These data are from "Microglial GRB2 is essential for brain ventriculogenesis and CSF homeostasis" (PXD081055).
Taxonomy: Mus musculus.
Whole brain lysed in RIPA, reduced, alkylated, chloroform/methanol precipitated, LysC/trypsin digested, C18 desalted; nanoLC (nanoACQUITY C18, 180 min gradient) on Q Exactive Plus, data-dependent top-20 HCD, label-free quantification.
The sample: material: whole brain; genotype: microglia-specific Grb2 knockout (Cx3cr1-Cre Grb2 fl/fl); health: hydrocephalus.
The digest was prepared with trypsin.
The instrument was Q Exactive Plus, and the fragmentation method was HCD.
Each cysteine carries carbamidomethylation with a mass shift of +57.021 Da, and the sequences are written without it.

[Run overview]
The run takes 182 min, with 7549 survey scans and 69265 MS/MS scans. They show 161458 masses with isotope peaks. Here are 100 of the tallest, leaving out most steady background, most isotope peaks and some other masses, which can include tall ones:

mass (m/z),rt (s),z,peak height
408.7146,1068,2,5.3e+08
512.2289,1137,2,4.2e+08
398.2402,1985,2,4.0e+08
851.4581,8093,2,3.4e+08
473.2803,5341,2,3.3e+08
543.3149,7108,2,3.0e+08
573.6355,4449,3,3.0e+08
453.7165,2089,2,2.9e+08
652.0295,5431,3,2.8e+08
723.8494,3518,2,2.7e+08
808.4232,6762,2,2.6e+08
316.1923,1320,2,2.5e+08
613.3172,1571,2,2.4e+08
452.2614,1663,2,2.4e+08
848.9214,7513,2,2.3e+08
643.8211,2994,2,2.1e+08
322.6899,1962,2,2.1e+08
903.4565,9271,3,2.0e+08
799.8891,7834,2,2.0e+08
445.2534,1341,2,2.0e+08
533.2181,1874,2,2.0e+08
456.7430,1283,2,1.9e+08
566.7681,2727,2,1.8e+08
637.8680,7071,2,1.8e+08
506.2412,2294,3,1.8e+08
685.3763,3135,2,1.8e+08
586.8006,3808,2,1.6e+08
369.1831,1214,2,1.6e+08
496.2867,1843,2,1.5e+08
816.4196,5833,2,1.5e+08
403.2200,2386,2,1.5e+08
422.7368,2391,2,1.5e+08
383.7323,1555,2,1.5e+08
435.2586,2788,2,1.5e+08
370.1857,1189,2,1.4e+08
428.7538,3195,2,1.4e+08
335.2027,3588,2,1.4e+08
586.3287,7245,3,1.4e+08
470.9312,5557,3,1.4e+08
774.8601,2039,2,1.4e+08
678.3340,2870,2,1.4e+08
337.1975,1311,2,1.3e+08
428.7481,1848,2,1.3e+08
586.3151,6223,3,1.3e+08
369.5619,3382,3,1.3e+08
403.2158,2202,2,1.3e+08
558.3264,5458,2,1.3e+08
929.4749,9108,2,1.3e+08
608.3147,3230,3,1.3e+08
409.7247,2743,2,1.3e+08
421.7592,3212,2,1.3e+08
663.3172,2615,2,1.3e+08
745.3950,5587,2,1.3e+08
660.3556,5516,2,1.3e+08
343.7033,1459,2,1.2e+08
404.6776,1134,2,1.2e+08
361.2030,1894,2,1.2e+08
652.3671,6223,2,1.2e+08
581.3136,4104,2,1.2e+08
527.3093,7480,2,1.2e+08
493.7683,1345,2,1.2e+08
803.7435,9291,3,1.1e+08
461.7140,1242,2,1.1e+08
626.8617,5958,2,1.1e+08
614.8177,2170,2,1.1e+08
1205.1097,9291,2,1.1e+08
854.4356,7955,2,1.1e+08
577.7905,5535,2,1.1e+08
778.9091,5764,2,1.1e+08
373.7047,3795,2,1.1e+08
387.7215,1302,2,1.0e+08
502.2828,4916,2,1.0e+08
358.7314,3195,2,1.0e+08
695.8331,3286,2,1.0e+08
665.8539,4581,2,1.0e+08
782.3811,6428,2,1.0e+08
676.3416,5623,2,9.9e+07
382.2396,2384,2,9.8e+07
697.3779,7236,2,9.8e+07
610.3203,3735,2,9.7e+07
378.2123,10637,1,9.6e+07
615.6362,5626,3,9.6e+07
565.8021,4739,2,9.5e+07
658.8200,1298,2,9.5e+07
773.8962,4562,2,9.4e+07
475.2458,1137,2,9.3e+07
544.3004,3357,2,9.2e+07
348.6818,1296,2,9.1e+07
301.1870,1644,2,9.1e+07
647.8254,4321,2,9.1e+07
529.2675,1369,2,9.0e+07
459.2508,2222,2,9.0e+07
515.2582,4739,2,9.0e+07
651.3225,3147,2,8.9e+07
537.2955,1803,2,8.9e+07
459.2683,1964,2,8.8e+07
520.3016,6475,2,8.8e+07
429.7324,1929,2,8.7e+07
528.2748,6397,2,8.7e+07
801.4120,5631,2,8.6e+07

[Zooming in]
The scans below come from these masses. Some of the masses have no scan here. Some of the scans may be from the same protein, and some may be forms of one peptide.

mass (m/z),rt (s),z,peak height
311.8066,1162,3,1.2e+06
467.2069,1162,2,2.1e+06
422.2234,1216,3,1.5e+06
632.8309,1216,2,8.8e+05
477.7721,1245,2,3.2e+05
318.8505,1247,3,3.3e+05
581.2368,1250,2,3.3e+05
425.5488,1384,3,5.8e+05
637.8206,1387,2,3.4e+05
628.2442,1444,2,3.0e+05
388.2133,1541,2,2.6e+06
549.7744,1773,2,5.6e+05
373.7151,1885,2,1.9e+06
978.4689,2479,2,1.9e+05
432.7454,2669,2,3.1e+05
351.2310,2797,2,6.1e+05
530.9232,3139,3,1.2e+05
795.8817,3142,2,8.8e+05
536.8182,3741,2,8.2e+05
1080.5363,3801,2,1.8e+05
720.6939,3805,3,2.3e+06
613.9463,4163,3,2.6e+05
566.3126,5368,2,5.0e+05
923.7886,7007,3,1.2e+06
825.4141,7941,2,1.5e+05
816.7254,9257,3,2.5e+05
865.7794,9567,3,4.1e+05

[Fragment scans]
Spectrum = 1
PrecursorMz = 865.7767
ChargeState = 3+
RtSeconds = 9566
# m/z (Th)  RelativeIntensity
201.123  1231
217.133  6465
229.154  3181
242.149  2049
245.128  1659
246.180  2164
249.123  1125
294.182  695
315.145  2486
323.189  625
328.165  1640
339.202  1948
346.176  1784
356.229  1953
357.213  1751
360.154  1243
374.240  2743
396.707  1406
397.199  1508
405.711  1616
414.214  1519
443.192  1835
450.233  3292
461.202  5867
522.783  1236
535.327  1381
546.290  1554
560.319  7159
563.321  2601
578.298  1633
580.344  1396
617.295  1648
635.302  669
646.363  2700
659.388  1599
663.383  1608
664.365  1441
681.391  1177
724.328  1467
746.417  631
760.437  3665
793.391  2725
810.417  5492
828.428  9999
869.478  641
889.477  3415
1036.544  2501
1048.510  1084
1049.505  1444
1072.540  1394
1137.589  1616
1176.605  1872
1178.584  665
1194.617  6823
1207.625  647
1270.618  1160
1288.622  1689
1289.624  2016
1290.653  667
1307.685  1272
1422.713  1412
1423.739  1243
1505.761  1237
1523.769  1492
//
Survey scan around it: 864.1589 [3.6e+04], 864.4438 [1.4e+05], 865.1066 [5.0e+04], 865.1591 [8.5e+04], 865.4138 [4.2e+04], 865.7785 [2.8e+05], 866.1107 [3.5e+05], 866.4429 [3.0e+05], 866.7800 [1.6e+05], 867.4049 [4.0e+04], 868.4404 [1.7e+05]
Annotation: 246.180 (y2 +VK), 374.240 (y3 +Q), 560.319 (y4 +W), 659.388 (y5 +V), 760.437 (y6 +T), 889.477 (y7 +E), 1036.544 (y8 +F), 1137.589 (y9 +T), 1194.617 (y10 +G), 1307.685 (y11 +I), 1422.713 (y12 +D), 1523.769 (y13 +T), 339.202 (b3 +QPI), 580.344 (b5 +QI), 681.391 (b6 +T), 828.428 (b7 +M(ox)), 1072.540 (b9 +PF), 1288.622 (b11 +TD), 229.154 (y2-NH3), 356.229 (y3-H2O), 357.213 (y3-NH3), 1176.605 (y10-H2O), 1505.761 (y13-H2O), 450.233 (b4-NH3), 563.321 (b5-NH3), 663.383 (b6-H2O), 664.365 (b6-NH3), 810.417 (b7-H2O), 1270.618 (b11-H2O), 201.123 (internal TV), 217.133 (internal PF-CO), 242.149 (internal IQ), 245.128 (internal PF), 249.123 (internal FT), 315.145 (internal WQ), 328.165 (internal PFT-H2O), 346.176 (internal PFT), 414.214 (internal VWQ), 461.202 (internal PFTD), 1289.624 (b11 isotope)
Peptide call: QPIQITM(ox)PFTDIGTFETVWQVK (prob. 0.99)
Source protein: CB1 cannabinoid receptor-interacting protein 1 (Cnrip1, Q5M8N0)

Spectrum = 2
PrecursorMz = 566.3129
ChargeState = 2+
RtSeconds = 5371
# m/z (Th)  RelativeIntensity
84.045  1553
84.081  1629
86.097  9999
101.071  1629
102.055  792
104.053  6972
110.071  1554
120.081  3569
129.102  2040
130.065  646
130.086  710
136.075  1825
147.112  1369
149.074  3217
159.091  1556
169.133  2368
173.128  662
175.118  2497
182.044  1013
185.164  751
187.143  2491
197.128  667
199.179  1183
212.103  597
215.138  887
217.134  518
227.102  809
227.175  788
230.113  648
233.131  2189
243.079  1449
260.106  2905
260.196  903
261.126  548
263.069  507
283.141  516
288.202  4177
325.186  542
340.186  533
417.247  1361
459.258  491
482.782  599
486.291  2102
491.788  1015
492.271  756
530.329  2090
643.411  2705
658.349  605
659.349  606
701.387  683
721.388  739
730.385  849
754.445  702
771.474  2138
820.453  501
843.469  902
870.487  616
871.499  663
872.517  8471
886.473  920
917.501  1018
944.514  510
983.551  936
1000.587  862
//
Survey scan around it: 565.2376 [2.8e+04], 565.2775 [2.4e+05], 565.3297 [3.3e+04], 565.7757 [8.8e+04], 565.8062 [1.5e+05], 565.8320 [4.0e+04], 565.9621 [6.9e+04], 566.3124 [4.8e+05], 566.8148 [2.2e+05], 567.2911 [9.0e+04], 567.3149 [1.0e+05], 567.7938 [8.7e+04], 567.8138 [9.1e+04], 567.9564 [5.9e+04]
Annotation: 175.118 (y1 +R), 288.202 (y2 +L), 417.247 (y3 +E), 530.329 (y4 +L), 643.411 (y5 +L), 771.474 (y6 +Q), 872.517 (y7 +T), 1000.587 (y8 +Q), 260.106 (b2 +MQ), 754.445 (y6-NH3), 983.551 (y8-NH3), 491.788 (y8-H2O 2+), 243.079 (b2-NH3), 199.179 (internal LL-CO), 212.103 (internal QT-H2O), 227.175 (internal LL), 230.113 (internal QT), 84.045 (E-H2O immonium), 86.097 (L/I immonium), 101.071 (Q immonium), 102.055 (E immonium), 104.053 (M immonium)
Peptide call: MQTQLLELR (prob. 0.99)
Source protein: GRIP1-associated protein 1 (Gripap1, Q8VD04)

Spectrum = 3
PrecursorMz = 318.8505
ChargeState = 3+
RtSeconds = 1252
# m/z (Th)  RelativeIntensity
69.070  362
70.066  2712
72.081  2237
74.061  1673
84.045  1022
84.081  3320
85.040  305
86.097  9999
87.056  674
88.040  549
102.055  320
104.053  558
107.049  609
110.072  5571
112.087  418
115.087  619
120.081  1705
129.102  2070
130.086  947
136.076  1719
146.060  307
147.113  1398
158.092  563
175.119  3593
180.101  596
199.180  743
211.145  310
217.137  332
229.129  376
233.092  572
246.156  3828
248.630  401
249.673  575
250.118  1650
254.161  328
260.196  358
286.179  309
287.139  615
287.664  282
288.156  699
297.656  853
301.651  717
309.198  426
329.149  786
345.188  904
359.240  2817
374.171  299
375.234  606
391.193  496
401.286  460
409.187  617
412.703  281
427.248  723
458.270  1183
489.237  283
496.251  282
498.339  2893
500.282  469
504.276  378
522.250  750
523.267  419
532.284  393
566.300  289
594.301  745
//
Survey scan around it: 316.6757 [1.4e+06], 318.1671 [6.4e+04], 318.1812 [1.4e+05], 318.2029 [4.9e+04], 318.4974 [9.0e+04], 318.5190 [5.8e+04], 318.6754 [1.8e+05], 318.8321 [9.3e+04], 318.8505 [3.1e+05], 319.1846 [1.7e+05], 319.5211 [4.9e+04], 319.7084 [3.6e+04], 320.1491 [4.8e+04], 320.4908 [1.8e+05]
Annotation: 147.113 (y1 +K), 74.061 (y1 2+), 260.196 (y2 +L), 427.248 (y7 2+), 566.300 (b5), 129.102 (y1-H2O), 130.086 (y1-NH3), 594.301 (internal PRPNE), 70.066 (P immonium), 84.045 (E-H2O immonium), 84.081 (K-NH3 immonium), 86.097 (L/I immonium), 87.056 (N immonium), 102.055 (E immonium), 112.087 (R-NH3 immonium)
Peptide call: TPRPNELK (prob. 0.90)
Source protein: Calmodulin-regulated spectrin-associated protein 2 (Camsap2, Q8C1B1)

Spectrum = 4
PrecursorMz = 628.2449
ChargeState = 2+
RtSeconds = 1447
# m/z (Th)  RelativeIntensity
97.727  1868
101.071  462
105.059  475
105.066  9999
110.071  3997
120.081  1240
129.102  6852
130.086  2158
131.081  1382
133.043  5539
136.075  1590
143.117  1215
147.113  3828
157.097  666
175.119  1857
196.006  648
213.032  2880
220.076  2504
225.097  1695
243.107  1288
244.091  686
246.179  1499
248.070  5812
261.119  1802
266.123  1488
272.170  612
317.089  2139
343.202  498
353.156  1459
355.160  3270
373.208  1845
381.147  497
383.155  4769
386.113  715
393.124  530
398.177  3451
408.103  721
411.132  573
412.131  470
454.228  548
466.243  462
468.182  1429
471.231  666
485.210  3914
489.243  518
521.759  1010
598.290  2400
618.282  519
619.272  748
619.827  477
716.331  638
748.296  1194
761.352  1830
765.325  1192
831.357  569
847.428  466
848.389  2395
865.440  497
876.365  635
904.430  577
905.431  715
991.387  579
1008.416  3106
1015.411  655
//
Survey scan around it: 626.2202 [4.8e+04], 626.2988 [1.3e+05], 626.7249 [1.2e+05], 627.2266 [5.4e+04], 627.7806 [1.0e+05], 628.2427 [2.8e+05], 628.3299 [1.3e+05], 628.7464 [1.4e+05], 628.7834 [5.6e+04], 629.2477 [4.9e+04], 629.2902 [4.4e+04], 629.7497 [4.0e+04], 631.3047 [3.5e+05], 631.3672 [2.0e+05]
Annotation: 261.119 (y2 +QN), 398.177 (y3 +H), 485.210 (y4 +S), 598.290 (y5 +I), 761.352 (y6 +Y), 848.389 (y7 +S), 1008.416 (y8 +C), 248.070 (b2 +SC), 408.103 (b3 +C), 243.107 (y2-H2O), 244.091 (y2-NH3), 381.147 (y3-NH3), 468.182 (y4-NH3), 831.357 (y7-NH3), 991.387 (y8-NH3), 220.076 (a2), 353.156 (internal SHQ), 393.124 (internal CSY-H2O), 411.132 (internal CSY), 466.243 (internal ISHQ), 101.071 (Q immonium), 110.071 (H immonium), 133.043 (C(cam) immonium), 136.075 (Y immonium)
Peptide call: SCCSYISHQN (prob. 0.99)
Source protein: Isoform E of Rho guanine nucleotide exchange factor 7 (Arhgef7, Q9ES28-5)

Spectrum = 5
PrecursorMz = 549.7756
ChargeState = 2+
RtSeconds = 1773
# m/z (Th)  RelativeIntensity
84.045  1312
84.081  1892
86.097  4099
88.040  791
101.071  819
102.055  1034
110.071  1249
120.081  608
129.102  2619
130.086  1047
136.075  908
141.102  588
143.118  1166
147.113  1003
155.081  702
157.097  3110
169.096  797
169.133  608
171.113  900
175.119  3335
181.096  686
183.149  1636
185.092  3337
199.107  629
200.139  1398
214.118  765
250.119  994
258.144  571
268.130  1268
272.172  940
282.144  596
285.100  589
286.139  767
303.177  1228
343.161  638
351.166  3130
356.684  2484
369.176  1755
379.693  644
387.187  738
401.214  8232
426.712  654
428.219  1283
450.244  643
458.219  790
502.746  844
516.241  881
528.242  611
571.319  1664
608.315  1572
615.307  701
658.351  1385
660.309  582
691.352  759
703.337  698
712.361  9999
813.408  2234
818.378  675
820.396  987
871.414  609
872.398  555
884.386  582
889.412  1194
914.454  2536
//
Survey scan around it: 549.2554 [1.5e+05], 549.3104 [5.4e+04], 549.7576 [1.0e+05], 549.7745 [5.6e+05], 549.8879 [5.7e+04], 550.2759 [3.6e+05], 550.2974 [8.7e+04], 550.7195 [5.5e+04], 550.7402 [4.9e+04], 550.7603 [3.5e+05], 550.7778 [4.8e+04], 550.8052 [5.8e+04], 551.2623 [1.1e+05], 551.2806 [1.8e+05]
Annotation: 175.119 (y1 +R), 401.214 (y3 +PE), 516.241 (y4 +D), 615.307 (y5 +V), 712.361 (y6 +P), 356.684 (y6 2+), 813.408 (y7 +T), 914.454 (y8 +T), 185.092 (b2 +SP), 286.139 (b3 +T), 387.187 (b4 +T), 268.130 (b3-H2O), 369.176 (b4-H2O), 157.097 (a2), 258.144 (a3), 171.113 (internal PT-CO), 181.096 (internal PT-H2O), 199.107 (internal PT), 84.045 (E-H2O immonium), 88.040 (D immonium), 102.055 (E immonium)
Peptide call: SPTTPVDPER (prob. 0.99)
Source protein: Calmodulin-regulated spectrin-associated protein 2 (Camsap2, Q8C1B1)

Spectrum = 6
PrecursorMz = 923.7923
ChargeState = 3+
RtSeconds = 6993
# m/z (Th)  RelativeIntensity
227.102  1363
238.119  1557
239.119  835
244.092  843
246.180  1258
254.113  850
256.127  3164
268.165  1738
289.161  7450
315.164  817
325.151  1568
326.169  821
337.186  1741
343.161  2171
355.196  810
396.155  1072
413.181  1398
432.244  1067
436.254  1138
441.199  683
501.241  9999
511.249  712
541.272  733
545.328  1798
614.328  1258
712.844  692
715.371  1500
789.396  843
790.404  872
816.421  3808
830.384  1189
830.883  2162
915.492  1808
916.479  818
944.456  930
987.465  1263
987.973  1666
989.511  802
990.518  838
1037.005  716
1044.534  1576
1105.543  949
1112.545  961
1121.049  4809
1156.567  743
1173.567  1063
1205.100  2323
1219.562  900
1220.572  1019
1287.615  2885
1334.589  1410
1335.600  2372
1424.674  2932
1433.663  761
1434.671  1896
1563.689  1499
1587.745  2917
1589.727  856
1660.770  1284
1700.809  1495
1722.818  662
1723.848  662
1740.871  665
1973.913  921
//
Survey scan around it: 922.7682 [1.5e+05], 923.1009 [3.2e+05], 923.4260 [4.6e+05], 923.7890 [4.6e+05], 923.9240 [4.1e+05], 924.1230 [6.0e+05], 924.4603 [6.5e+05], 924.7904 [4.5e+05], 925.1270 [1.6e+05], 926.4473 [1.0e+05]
Annotation: 289.161 (y2 +NR), 501.241 (y4 +PD), 614.328 (y5 +I), 715.371 (y6 +T), 816.421 (y7 +T), 915.492 (y8 +V), 1044.534 (y9 +E), 1173.567 (y10 +E), 1287.615 (y11 +N), 1424.674 (y12 +H), 712.844 (y12 2+), 1587.745 (y13 +Y), 1700.809 (y14 +L), 1973.913 (y16 +SW), 987.465 (y16 2+), 1037.005 (y17 2+ +V), 1121.049 (y19 2+ +PA), 1156.567 (y20 2+ +A), 1205.100 (y21 2+ +P), 1112.545 (y19-NH3 2+), 256.127 (b3-H2O), 343.161 (b4-H2O), 511.249 (b6-H2O), 244.092 (internal NE), 268.165 (internal PAV), 326.169 (internal IPD), 337.186 (internal PAPA), 355.196 (internal PAVS), 436.254 (internal PAPAV), 987.973 (y16 2+ isotope)
Peptide call: VSSSPAPAVSWLYHNEEVTTIPDNR (prob. 0.90)
Source protein: Neural cell adhesion molecule 2 (Ncam2, O35136)

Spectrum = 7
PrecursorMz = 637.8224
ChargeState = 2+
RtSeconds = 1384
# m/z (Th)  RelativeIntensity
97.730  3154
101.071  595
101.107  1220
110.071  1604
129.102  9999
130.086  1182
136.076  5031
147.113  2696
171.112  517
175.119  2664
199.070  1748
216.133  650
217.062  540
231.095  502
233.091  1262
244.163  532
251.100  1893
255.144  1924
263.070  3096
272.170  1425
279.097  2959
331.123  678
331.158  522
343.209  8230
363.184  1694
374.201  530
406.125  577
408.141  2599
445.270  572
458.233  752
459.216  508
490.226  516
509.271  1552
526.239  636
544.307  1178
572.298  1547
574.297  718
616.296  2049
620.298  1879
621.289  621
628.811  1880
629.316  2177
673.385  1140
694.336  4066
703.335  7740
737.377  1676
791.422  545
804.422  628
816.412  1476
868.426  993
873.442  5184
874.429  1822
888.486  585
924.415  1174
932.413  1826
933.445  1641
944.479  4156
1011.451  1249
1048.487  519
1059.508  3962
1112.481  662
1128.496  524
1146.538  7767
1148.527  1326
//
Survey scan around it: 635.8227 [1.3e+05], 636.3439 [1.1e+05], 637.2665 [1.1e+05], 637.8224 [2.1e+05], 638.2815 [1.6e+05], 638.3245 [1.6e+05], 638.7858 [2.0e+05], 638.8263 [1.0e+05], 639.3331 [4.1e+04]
Annotation: 175.119 (y1 +R), 272.170 (y2 +P), 343.209 (y3 +A), 458.233 (y4 +D), 616.296 (y6 +SA), 703.335 (y7 +S), 816.412 (y8 +I), 873.442 (y9 +G), 944.479 (y10 +A), 1059.508 (y11 +D), 1146.538 (y12 +S), 216.133 (b2 +KS), 331.158 (b3 +D), 459.216 (b5 +AG), 572.298 (b6 +I), 932.413 (b10), 255.144 (y2-NH3), 101.107 (a1), 544.307 (a6), 628.811 (parent-H2O 2+), 629.316 (parent-NH3 2+), 171.112 (internal GI), 331.123 (internal SDAG)
Peptide call: KSDAGISSADAPR (prob. 0.99)
Source protein: Leucine-rich repeat and immunoglobulin-like domain-containing nogo receptor-interacting protein 1 (Lingo1, Q9D1T0)

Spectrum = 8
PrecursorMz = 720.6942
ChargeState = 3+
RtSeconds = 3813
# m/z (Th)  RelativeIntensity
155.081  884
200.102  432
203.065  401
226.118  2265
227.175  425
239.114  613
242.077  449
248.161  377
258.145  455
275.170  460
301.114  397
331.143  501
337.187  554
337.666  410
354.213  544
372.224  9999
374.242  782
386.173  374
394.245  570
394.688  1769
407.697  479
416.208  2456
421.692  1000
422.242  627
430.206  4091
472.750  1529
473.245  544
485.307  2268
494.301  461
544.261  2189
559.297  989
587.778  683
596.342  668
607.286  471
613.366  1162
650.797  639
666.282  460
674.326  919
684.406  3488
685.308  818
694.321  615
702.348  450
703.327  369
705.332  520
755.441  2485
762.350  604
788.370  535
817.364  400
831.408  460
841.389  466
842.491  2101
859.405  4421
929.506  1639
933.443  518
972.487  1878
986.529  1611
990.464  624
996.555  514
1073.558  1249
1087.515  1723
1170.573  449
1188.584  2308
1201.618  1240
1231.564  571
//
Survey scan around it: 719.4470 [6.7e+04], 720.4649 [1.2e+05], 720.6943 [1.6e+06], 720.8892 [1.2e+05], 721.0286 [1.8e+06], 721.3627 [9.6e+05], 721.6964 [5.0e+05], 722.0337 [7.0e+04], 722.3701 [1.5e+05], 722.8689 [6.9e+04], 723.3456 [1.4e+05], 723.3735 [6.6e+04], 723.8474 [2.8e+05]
Annotation: 275.170 (y2 +QK), 372.224 (y3 +P), 485.307 (y4 +L), 613.366 (y5 +Q), 684.406 (y6 +A), 755.441 (y7 +A), 929.506 (y9 +SS), 986.529 (y10 +G), 1073.558 (y11 +S), 1188.584 (y12 +D), 155.081 (b2 +PG), 422.242 (b5 +PGL), 559.297 (b6 +H), 674.326 (b7 +D), 337.666 (b7 2+), 788.370 (b8 +N), 394.688 (b8 2+), 859.405 (b9 +A), 430.206 (b9 2+), 972.487 (b10 +I), 1087.515 (b11 +D), 544.261 (b11 2+), 587.778 (b12 2+ +S), 1231.564 (b13 +G), 703.327 (b15 2+ +SS), 258.145 (y2-NH3), 354.213 (y3-H2O), 596.342 (y5-NH3), 1170.573 (y12-H2O), 386.173 (b8-NH3 2+), 841.389 (b9-H2O), 421.692 (b9-NH3 2+), 607.286 (b13-H2O 2+), 650.797 (b14-H2O 2+), 694.321 (b15-H2O 2+), 394.245 (a5), 831.408 (a9), 200.102 (internal AQ), 203.065 (internal DS), 226.118 (internal PQ), 301.114 (internal DNA)
Peptide call: PGPGLHDNAIDSGSSAAQLPQK (prob. 0.99)
Source protein: Syndecan-3 (Sdc3, Q64519)

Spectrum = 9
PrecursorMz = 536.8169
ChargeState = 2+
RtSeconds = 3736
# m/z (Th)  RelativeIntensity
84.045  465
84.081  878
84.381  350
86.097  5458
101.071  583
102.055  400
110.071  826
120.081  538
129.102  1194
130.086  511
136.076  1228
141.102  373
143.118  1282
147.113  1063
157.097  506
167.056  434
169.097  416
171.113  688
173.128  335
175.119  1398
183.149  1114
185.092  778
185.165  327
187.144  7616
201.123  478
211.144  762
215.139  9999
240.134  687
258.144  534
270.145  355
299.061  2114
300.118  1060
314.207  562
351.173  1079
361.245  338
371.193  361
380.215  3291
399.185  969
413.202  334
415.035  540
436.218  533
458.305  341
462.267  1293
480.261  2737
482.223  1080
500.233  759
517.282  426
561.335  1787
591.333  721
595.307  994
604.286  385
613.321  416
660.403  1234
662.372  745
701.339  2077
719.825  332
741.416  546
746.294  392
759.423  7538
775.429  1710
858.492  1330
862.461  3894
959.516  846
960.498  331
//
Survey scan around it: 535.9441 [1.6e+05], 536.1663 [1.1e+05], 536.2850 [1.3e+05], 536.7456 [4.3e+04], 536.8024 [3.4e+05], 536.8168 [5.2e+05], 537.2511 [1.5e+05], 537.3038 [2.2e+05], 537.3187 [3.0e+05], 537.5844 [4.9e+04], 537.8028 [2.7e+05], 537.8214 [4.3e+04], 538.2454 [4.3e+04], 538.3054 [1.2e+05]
Annotation: 147.113 (y1 +K), 361.245 (y3 +TI), 591.333 (y5 +TE), 662.372 (y6 +A), 759.423 (y7 +P), 380.215 (y7 2+), 858.492 (y8 +V), 215.139 (b2 +TL), 314.207 (b3 +V), 129.102 (y1-H2O), 130.086 (y1-NH3), 741.416 (y7-H2O), 187.144 (a2), 141.102 (internal PA-CO), 169.097 (internal PA), 270.145 (internal PAT), 399.185 (internal PATE), 500.233 (internal PATET), 613.321 (internal PATETI), 84.045 (E-H2O immonium), 84.081 (K-NH3 immonium), 86.097 (L/I immonium), 102.055 (E immonium)
Peptide call: TLVPATETIK (prob. 0.99)
Source protein: Prosaposin (Psap, Q61207)
Probably mixed in: LPSDVVTSVR (2+), giving 175.119 (y1), 211.144 (b2), 413.202 (b4), 462.267 (y4), 561.335 (y5), 660.403 (y6), 775.429 (y7), 862.461 (y8), 959.516 (y9)

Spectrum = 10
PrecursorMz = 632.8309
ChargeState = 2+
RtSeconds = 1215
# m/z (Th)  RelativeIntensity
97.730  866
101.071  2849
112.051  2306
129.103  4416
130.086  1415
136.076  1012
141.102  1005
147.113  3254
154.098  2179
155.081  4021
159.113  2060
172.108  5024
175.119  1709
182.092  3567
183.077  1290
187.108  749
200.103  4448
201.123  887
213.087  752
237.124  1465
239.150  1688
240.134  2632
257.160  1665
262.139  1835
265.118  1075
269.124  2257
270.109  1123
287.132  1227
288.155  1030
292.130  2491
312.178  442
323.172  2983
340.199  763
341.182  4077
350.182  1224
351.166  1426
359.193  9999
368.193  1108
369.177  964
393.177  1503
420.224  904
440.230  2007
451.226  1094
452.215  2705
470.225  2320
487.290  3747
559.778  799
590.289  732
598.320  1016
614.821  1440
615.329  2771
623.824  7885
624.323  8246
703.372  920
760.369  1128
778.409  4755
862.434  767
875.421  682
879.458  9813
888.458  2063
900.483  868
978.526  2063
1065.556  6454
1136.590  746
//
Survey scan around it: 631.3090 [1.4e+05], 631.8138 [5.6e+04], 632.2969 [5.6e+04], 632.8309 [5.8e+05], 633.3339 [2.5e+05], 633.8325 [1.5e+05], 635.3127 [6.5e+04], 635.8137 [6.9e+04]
Annotation: 147.113 (y1 +K), 262.139 (y2 +D), 359.193 (y3 +P), 487.290 (y4 +K), 778.409 (y6 +YQ), 879.458 (y7 +T), 440.230 (y7 2+), 978.526 (y8 +V), 1065.556 (y9 +S), 1136.590 (y10 +A), 200.103 (b2 +QA), 287.132 (b3 +S), 559.778 (b10 2+), 129.103 (y1-H2O), 130.086 (y1-NH3), 341.182 (y3-H2O), 598.320 (y5-NH3), 862.434 (y7-NH3), 182.092 (b2-H2O), 183.077 (b2-NH3), 269.124 (b3-H2O), 270.109 (b3-NH3), 368.193 (b4-H2O), 369.177 (b4-NH3), 470.225 (b5-NH3), 760.369 (b7-H2O), 888.458 (b8-H2O), 101.071 (a1), 172.108 (a2), 623.824 (parent-H2O 2+), 624.323 (parent-NH3 2+), 159.113 (internal SV-CO), 187.108 (internal SV), 201.123 (internal VT), 213.087 (internal PD), 237.124 (internal TY-CO), 257.160 (internal QK), 265.118 (internal TY), 288.155 (internal SVT), 292.130 (internal YQ), 393.177 (internal TYQ), 420.224 (internal YQK), 136.076 (Y immonium)
Peptide call: QASVTYQKPDK (prob. 0.99)
Source protein: Syndecan-3 (Sdc3, Q64519)

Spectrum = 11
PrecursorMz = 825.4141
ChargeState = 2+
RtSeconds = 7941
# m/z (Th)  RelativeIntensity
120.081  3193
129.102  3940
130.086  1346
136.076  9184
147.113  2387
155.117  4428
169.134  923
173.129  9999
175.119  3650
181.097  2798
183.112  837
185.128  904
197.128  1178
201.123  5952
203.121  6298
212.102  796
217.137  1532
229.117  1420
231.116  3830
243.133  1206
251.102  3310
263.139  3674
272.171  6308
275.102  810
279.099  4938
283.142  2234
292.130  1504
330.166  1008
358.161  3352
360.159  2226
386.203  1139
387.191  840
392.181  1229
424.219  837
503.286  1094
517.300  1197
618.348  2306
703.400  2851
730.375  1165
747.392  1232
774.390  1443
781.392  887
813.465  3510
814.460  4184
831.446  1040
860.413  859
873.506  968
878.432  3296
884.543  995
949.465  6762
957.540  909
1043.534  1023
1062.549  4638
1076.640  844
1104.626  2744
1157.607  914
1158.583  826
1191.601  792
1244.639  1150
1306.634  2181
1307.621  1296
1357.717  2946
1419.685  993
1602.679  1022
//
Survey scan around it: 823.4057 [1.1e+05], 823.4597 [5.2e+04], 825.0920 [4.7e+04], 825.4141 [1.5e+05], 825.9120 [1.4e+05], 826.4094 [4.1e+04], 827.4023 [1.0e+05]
Annotation: 147.113 (y1 +K), 517.300 (y4 +LQE), 618.348 (y5 +T), 747.392 (y6 +E), 878.432 (y7 +M), 949.465 (y8 +A), 1062.549 (y9 +L), 1191.601 (y10 +E), 1306.634 (y11 +D), 1419.685 (y12 +L), 231.116 (b2 +VM), 129.102 (y1-H2O), 130.086 (y1-NH3), 386.203 (y3-H2O), 387.191 (y3-NH3), 730.375 (y6-NH3), 860.413 (y7-H2O), 203.121 (a2), 358.161 (internal LDE), 360.159 (internal MLD)
Peptide call: VMLDELAMETLQEK (prob. 0.99)
Source protein: GRIP1-associated protein 1 (Gripap1, Q8VD04)

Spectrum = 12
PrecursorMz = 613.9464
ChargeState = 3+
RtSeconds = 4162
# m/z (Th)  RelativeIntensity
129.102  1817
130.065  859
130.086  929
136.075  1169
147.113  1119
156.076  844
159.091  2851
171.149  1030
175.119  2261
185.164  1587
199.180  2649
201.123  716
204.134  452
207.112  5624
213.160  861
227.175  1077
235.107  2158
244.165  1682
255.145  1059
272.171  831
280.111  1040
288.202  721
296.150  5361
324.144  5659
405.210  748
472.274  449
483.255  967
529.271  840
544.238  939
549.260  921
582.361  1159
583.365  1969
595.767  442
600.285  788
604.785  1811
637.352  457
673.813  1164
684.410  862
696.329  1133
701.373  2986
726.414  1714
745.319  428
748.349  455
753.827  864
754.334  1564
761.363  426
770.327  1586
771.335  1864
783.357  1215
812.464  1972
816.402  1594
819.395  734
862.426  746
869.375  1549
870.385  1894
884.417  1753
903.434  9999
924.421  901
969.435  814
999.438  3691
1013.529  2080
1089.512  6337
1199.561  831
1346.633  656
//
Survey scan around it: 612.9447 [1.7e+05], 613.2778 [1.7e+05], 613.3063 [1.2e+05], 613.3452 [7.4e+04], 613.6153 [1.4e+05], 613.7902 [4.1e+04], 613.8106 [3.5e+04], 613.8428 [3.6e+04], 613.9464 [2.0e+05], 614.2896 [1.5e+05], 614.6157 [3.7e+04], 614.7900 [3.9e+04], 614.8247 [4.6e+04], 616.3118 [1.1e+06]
Annotation: 147.113 (y1 +K), 244.165 (y2 +P), 726.414 (y6), 1199.561 (y11), 600.285 (y11 2+), 1346.633 (y12 +F), 673.813 (y12 2+), 753.827 (y13 2+ +C), 235.107 (b2 +SF), 129.102 (y1-H2O), 130.086 (y1-NH3), 745.319 (y13-NH3 2+), 207.112 (a2), 754.334 (y13 2+ isotope)
Peptide call: SFVCFGDDGEPQKEPK (prob. 0.90)
Source protein: Calmodulin-regulated spectrin-associated protein 2 (Camsap2, Q8C1B1)
Probably mixed in: HWSDMLANPR (2+), giving 175.119 (y1), 272.171 (y2), 324.144 (b2), 701.373 (y6), 770.327 (b6), 816.402 (y7), 903.434 (y8), 1089.512 (y9)

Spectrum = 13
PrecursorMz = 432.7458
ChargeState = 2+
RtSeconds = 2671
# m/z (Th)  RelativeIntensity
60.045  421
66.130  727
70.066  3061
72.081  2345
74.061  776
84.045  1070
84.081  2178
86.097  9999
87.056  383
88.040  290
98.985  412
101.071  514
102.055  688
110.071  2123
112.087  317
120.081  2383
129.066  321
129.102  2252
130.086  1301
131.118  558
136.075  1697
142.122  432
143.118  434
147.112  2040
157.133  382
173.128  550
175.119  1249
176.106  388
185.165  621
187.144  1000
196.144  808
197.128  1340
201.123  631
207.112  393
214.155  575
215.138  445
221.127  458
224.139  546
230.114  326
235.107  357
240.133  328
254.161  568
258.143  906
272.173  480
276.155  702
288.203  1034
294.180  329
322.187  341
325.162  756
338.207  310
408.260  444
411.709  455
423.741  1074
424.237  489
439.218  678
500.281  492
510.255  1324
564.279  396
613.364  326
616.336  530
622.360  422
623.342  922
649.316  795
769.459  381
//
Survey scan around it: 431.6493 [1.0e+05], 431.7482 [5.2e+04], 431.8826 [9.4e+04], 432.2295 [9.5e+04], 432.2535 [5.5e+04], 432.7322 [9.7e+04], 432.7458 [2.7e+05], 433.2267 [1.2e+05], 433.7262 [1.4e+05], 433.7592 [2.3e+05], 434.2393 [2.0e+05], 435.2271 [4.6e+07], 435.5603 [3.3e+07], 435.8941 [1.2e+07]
Annotation: 147.112 (y1 +K), 276.155 (y2 +E), 439.218 (y3 +Y), 510.255 (y4 +A), 623.342 (y5 +L), 129.102 (y1-H2O), 130.086 (y1-NH3), 258.143 (y2-H2O), 224.139 (b2-H2O), 338.207 (b3-NH3), 408.260 (b4-H2O), 101.071 (a1), 214.155 (a2), 423.741 (parent-H2O 2+), 84.045 (E-H2O immonium), 84.081 (K-NH3 immonium), 86.097 (L/I immonium), 102.055 (E immonium), 136.075 (Y immonium)
Peptide call: QLLAYEK (prob. 0.99)
Source protein: DCC-interacting protein 13-beta (Appl2, Q8K3G9)

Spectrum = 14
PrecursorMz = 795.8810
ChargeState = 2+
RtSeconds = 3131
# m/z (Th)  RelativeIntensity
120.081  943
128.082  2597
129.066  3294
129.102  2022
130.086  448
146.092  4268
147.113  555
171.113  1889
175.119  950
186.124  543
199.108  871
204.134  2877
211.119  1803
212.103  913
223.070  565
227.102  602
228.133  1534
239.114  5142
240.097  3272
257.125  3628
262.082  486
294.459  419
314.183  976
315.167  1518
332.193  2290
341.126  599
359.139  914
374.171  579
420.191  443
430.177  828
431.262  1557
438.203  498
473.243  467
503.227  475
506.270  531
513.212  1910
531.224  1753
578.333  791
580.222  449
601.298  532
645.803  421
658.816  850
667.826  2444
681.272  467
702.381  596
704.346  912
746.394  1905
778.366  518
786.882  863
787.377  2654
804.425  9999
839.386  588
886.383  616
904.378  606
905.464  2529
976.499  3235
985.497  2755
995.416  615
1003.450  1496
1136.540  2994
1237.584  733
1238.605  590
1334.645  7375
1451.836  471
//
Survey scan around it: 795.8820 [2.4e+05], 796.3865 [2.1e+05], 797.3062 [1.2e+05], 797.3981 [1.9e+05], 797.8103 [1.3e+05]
Annotation: 147.113 (y1 +K), 204.134 (y2 +G), 332.193 (y3 +Q), 431.262 (y4 +V), 578.333 (y5 +F), 804.425 (y7 +PE), 1136.540 (y10 +CAT), 1237.584 (y11 +T), 1334.645 (y12 +P), 667.826 (y12 2+), 257.125 (b2 +QQ), 129.102 (y1-H2O), 130.086 (y1-NH3), 186.124 (y2-H2O), 314.183 (y3-H2O), 315.167 (y3-NH3), 658.816 (y12-H2O 2+), 239.114 (b2-H2O), 240.097 (b2-NH3), 438.203 (b4-NH3), 995.416 (b9-H2O), 786.882 (parent-H2O 2+), 787.377 (parent-NH3 2+), 171.113 (internal PT-CO), 199.108 (internal PT), 227.102 (internal PE), 228.133 (internal VQ), 341.126 (internal PTC-H2O), 359.139 (internal PTC), 374.171 (internal PEF), 430.177 (internal PTCA), 473.243 (internal PEFV), 531.224 (internal PTCAT), 601.298 (internal PEFVQ), 120.081 (F immonium)
Peptide call: QQPTCATPEFVQGK (prob. 0.99)
Source protein: Leucine-rich repeat and immunoglobulin-like domain-containing nogo receptor-interacting protein 1 (Lingo1, Q9D1T0)

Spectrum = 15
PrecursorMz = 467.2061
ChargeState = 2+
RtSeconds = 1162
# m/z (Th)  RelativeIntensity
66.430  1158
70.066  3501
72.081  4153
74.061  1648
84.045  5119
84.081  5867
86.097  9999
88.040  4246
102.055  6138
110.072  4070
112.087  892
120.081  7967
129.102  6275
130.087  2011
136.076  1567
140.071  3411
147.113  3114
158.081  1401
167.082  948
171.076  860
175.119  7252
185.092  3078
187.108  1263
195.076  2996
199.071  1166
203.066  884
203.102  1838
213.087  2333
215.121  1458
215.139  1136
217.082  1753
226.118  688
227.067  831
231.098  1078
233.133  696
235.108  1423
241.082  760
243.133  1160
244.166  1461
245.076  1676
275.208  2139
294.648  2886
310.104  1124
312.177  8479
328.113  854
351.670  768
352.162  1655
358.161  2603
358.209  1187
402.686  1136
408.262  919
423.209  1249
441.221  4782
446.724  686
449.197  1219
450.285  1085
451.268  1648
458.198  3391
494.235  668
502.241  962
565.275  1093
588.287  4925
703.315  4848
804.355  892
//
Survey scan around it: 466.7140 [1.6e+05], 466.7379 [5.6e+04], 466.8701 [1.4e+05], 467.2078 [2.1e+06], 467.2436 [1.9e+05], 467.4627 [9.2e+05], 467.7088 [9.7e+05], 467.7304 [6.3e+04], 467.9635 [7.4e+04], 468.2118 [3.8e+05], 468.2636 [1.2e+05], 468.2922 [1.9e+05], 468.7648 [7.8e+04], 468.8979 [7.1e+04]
Annotation: 175.119 (y1 +R), 312.177 (y2 +H), 441.221 (y3 +E), 588.287 (y4 +F), 294.648 (y4 2+), 703.315 (y5 +D), 352.162 (y5 2+), 402.686 (y6 2+ +T), 231.098 (b2 +ET), 423.209 (y3-H2O), 213.087 (b2-H2O), 328.113 (b3-H2O), 102.055 (a1), 203.102 (a2), 458.198 (parent-H2O 2+), 199.071 (internal TD-H2O), 217.082 (internal TD), 74.061 (T immonium), 84.045 (E-H2O immonium), 88.040 (D immonium), 110.072 (H immonium), 112.087 (R-NH3 immonium), 120.081 (F immonium)
Peptide call: ETDFEHR (prob. 0.99)
Source protein: ATP-dependent 6-phosphofructokinase, liver type (Pfkl, P12382)

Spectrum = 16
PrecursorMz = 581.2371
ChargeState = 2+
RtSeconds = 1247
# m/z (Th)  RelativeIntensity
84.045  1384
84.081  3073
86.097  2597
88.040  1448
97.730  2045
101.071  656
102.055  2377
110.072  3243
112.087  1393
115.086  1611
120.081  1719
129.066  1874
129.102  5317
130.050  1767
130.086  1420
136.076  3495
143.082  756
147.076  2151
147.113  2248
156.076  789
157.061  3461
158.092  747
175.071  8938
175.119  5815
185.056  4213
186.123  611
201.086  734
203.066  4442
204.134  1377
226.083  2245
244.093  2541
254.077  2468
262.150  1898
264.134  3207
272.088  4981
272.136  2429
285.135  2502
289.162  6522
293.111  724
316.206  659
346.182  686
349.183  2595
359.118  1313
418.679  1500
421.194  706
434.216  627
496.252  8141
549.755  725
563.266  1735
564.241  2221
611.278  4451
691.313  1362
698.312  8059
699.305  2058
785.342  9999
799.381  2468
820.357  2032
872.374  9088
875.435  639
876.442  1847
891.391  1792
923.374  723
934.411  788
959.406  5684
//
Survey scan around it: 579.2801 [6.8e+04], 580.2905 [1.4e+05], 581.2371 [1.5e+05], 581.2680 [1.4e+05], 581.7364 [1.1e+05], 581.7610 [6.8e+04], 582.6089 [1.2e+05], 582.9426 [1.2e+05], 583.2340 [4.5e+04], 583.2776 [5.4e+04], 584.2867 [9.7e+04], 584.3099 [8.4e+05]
Annotation: 175.119 (y1 +R), 262.150 (y2 +S), 349.183 (y3 +S), 496.252 (y4 +F), 611.278 (y5 +D), 698.312 (y6 +S), 785.342 (y7 +S), 872.374 (y8 +S), 959.406 (y9 +S), 203.066 (b2 +DS), 158.092 (y1-NH3), 185.056 (b2-H2O), 272.088 (b3-H2O), 359.118 (b4-H2O), 88.040 (a1), 175.071 (a2), 112.087 (R-NH3 immonium), 120.081 (F immonium)
Peptide call: DSSSSSDFSSR (prob. 0.99)
Source protein: Calmodulin-regulated spectrin-associated protein 2 (Camsap2, Q8C1B1)

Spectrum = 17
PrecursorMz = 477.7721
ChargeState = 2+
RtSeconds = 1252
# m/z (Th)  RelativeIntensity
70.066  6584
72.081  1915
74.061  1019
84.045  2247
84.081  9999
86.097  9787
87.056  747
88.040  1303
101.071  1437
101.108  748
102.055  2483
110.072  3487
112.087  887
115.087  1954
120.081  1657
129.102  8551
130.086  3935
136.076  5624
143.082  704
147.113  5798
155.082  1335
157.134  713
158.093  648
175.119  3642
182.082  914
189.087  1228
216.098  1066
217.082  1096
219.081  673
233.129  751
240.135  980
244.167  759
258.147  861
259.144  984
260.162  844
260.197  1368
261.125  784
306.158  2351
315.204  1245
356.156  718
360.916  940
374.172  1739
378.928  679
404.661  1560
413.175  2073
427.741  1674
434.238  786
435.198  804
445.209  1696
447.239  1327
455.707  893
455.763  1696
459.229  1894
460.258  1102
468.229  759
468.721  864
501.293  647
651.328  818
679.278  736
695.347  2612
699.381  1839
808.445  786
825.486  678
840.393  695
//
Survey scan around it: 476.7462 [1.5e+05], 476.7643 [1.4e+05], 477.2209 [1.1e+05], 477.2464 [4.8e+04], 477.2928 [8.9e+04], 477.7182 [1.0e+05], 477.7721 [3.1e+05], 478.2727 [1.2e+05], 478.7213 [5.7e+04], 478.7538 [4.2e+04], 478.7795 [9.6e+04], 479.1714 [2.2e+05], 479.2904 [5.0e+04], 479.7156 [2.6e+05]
Annotation: 147.113 (y1 +K), 260.197 (y2 +L), 695.347 (b6), 808.445 (b7 +L), 129.102 (y1-H2O), 130.086 (y1-NH3), 74.061 (a1), 70.066 (P immonium), 84.045 (E-H2O immonium), 84.081 (K-NH3 immonium), 86.097 (L/I immonium), 87.056 (N immonium), 101.108 (K immonium), 102.055 (E immonium), 112.087 (R-NH3 immonium)
Peptide call: TPRPNELK (prob. 0.85)
Source protein: Calmodulin-regulated spectrin-associated protein 2 (Camsap2, Q8C1B1)

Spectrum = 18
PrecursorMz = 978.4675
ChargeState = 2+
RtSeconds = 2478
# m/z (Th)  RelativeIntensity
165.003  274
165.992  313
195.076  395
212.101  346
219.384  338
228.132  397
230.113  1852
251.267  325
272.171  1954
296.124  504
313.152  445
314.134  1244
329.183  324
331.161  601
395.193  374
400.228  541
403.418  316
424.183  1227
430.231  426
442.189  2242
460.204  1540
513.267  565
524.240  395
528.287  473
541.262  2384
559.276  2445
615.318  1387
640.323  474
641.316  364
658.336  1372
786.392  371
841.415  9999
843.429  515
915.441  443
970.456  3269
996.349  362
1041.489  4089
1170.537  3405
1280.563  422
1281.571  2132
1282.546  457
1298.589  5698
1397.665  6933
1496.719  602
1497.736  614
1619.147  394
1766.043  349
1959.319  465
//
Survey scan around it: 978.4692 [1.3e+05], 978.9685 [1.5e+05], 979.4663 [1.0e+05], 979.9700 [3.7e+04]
Annotation: no assignments
Peptide call: not identified

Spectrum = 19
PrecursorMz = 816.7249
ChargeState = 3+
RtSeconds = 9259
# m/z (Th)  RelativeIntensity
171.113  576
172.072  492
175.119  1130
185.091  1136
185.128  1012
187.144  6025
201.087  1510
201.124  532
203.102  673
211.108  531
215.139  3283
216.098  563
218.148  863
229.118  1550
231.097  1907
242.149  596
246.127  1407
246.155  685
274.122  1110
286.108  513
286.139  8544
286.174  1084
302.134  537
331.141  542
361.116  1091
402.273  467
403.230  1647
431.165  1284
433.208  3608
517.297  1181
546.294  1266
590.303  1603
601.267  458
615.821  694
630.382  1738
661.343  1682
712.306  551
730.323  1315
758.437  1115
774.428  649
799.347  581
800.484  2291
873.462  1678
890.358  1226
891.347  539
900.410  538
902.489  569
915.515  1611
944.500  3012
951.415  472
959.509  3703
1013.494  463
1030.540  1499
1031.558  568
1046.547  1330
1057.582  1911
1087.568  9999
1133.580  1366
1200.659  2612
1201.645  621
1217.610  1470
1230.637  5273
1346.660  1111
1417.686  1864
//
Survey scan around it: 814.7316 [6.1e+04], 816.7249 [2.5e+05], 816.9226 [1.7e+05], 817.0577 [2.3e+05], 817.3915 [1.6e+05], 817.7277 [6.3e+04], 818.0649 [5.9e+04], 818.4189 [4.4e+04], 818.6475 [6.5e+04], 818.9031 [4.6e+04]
Annotation: 218.148 (y2 +AK), 402.273 (y4 +AI), 517.297 (y5 +D), 630.382 (y6 +L), 800.484 (y8 +GI), 915.515 (y9 +D), 1046.547 (y10 +M), 1133.580 (y11 +S), 1230.637 (y12 +P), 615.821 (y12 2+), 231.097 (b2 +TE), 302.134 (b3 +A), 730.323 (b7), 890.358 (b8 +C), 201.124 (y2-NH3), 712.306 (b7-H2O), 203.102 (a2), 286.139 (internal DGI), 331.141 (internal GLC), 601.267 (internal PSMDGI)
Peptide call: TEAEEGLCLSQPSMDGILDAIAK (prob. 0.99)
Source protein: Exocyst complex component 3 (Exoc3, Q6KAR6)

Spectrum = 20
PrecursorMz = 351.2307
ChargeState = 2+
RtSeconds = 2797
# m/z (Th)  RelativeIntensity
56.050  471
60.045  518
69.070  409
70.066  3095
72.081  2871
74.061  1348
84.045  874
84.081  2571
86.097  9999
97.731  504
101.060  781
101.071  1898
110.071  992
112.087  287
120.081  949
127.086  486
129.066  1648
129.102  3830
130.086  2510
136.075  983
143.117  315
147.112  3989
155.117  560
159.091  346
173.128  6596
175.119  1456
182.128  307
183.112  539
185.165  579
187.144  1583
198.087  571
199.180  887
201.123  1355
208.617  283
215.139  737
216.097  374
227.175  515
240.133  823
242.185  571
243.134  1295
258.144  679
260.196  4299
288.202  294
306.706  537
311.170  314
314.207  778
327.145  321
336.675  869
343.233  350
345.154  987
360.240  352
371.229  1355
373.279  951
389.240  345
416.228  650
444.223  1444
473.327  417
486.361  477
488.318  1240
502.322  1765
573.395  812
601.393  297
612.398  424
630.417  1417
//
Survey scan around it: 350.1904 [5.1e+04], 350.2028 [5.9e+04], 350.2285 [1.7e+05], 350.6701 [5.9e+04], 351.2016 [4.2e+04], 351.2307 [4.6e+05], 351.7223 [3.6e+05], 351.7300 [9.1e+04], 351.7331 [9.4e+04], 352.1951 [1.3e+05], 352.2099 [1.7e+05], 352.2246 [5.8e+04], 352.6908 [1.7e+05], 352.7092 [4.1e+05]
Annotation: 147.112 (y1 +K), 260.196 (y2 +L), 373.279 (y3 +I), 486.361 (y4 +L), 573.395 (y5 +S), 630.417 (y6 +G), 129.066 (b2 +AG), 216.097 (b3 +S), 129.102 (y1-H2O), 130.086 (y1-NH3), 242.185 (y2-H2O), 306.706 (y6-H2O 2+), 198.087 (b3-H2O), 311.170 (b4-H2O), 101.071 (a2), 240.133 (internal GSL-H2O), 258.144 (internal GSL), 314.207 (internal SLI), 371.229 (internal GSLI), 60.045 (S immonium), 84.081 (K-NH3 immonium), 86.097 (L/I immonium)
Peptide call: AGSLILK (prob. 0.99)
Source protein: Calmodulin-regulated spectrin-associated protein 2 (Camsap2, Q8C1B1)

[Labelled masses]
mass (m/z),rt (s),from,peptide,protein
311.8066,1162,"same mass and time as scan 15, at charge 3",ETDFEHR,Pfkl
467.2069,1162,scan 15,ETDFEHR,Pfkl
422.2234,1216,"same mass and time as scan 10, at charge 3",QASVTYQKPDK,Sdc3
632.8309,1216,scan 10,QASVTYQKPDK,Sdc3
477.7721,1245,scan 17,TPRPNELK,Camsap2
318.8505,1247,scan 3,TPRPNELK,Camsap2
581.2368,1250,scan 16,DSSSSSDFSSR,Camsap2
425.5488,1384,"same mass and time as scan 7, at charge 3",KSDAGISSADAPR,Lingo1
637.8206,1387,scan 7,KSDAGISSADAPR,Lingo1
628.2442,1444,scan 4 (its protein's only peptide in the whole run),SCCSYISHQN,Arhgef7 (rests on one peptide)
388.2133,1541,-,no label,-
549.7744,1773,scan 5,SPTTPVDPER,Camsap2
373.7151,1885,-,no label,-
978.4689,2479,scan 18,no label,-
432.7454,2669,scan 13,QLLAYEK,Appl2
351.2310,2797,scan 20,AGSLILK,Camsap2
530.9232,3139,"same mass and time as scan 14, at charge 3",QQPTCATPEFVQGK,Lingo1
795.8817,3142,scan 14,QQPTCATPEFVQGK,Lingo1
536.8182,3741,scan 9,TLVPATETIK,Psap
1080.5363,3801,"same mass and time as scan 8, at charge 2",PGPGLHDNAIDSGSSAAQLPQK,Sdc3
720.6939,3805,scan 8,PGPGLHDNAIDSGSSAAQLPQK,Sdc3
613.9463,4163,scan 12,SFVCFGDDGEPQKEPK,Camsap2
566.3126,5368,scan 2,MQTQLLELR,Gripap1
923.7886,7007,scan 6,VSSSPAPAVSWLYHNEEVTTIPDNR,Ncam2
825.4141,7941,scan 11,VMLDELAMETLQEK,Gripap1
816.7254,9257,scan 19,TEAEEGLCLSQPSMDGILDAIAK,Exoc3
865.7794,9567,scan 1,QPIQITM(ox)PFTDIGTFETVWQVK,Cnrip1

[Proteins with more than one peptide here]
- Scans 2 and 11: 2 peptides of GRIP1-associated protein 1 (Gripap1, Q8VD04). These scans cover residues 13-21 and 396-409 of its 806 residues.
- Scans 3, 5, 12, 16, 17 and 20: 5 peptides of Calmodulin-regulated spectrin-associated protein 2 (Camsap2, Q8C1B1). These scans cover residues 84-90, 362-372, 836-845, 961-968 and 1002-1017 of its 1461 residues.
- Scans 7 and 14: 2 peptides of Leucine-rich repeat and immunoglobulin-like domain-containing nogo receptor-interacting protein 1 (Lingo1, Q9D1T0). These scans cover residues 386-399 and 595-607 of its 614 residues.
- Scans 8 and 10: 2 peptides of Syndecan-3 (Sdc3, Q64519). These scans cover residues 356-377 and 426-436 of its 442 residues.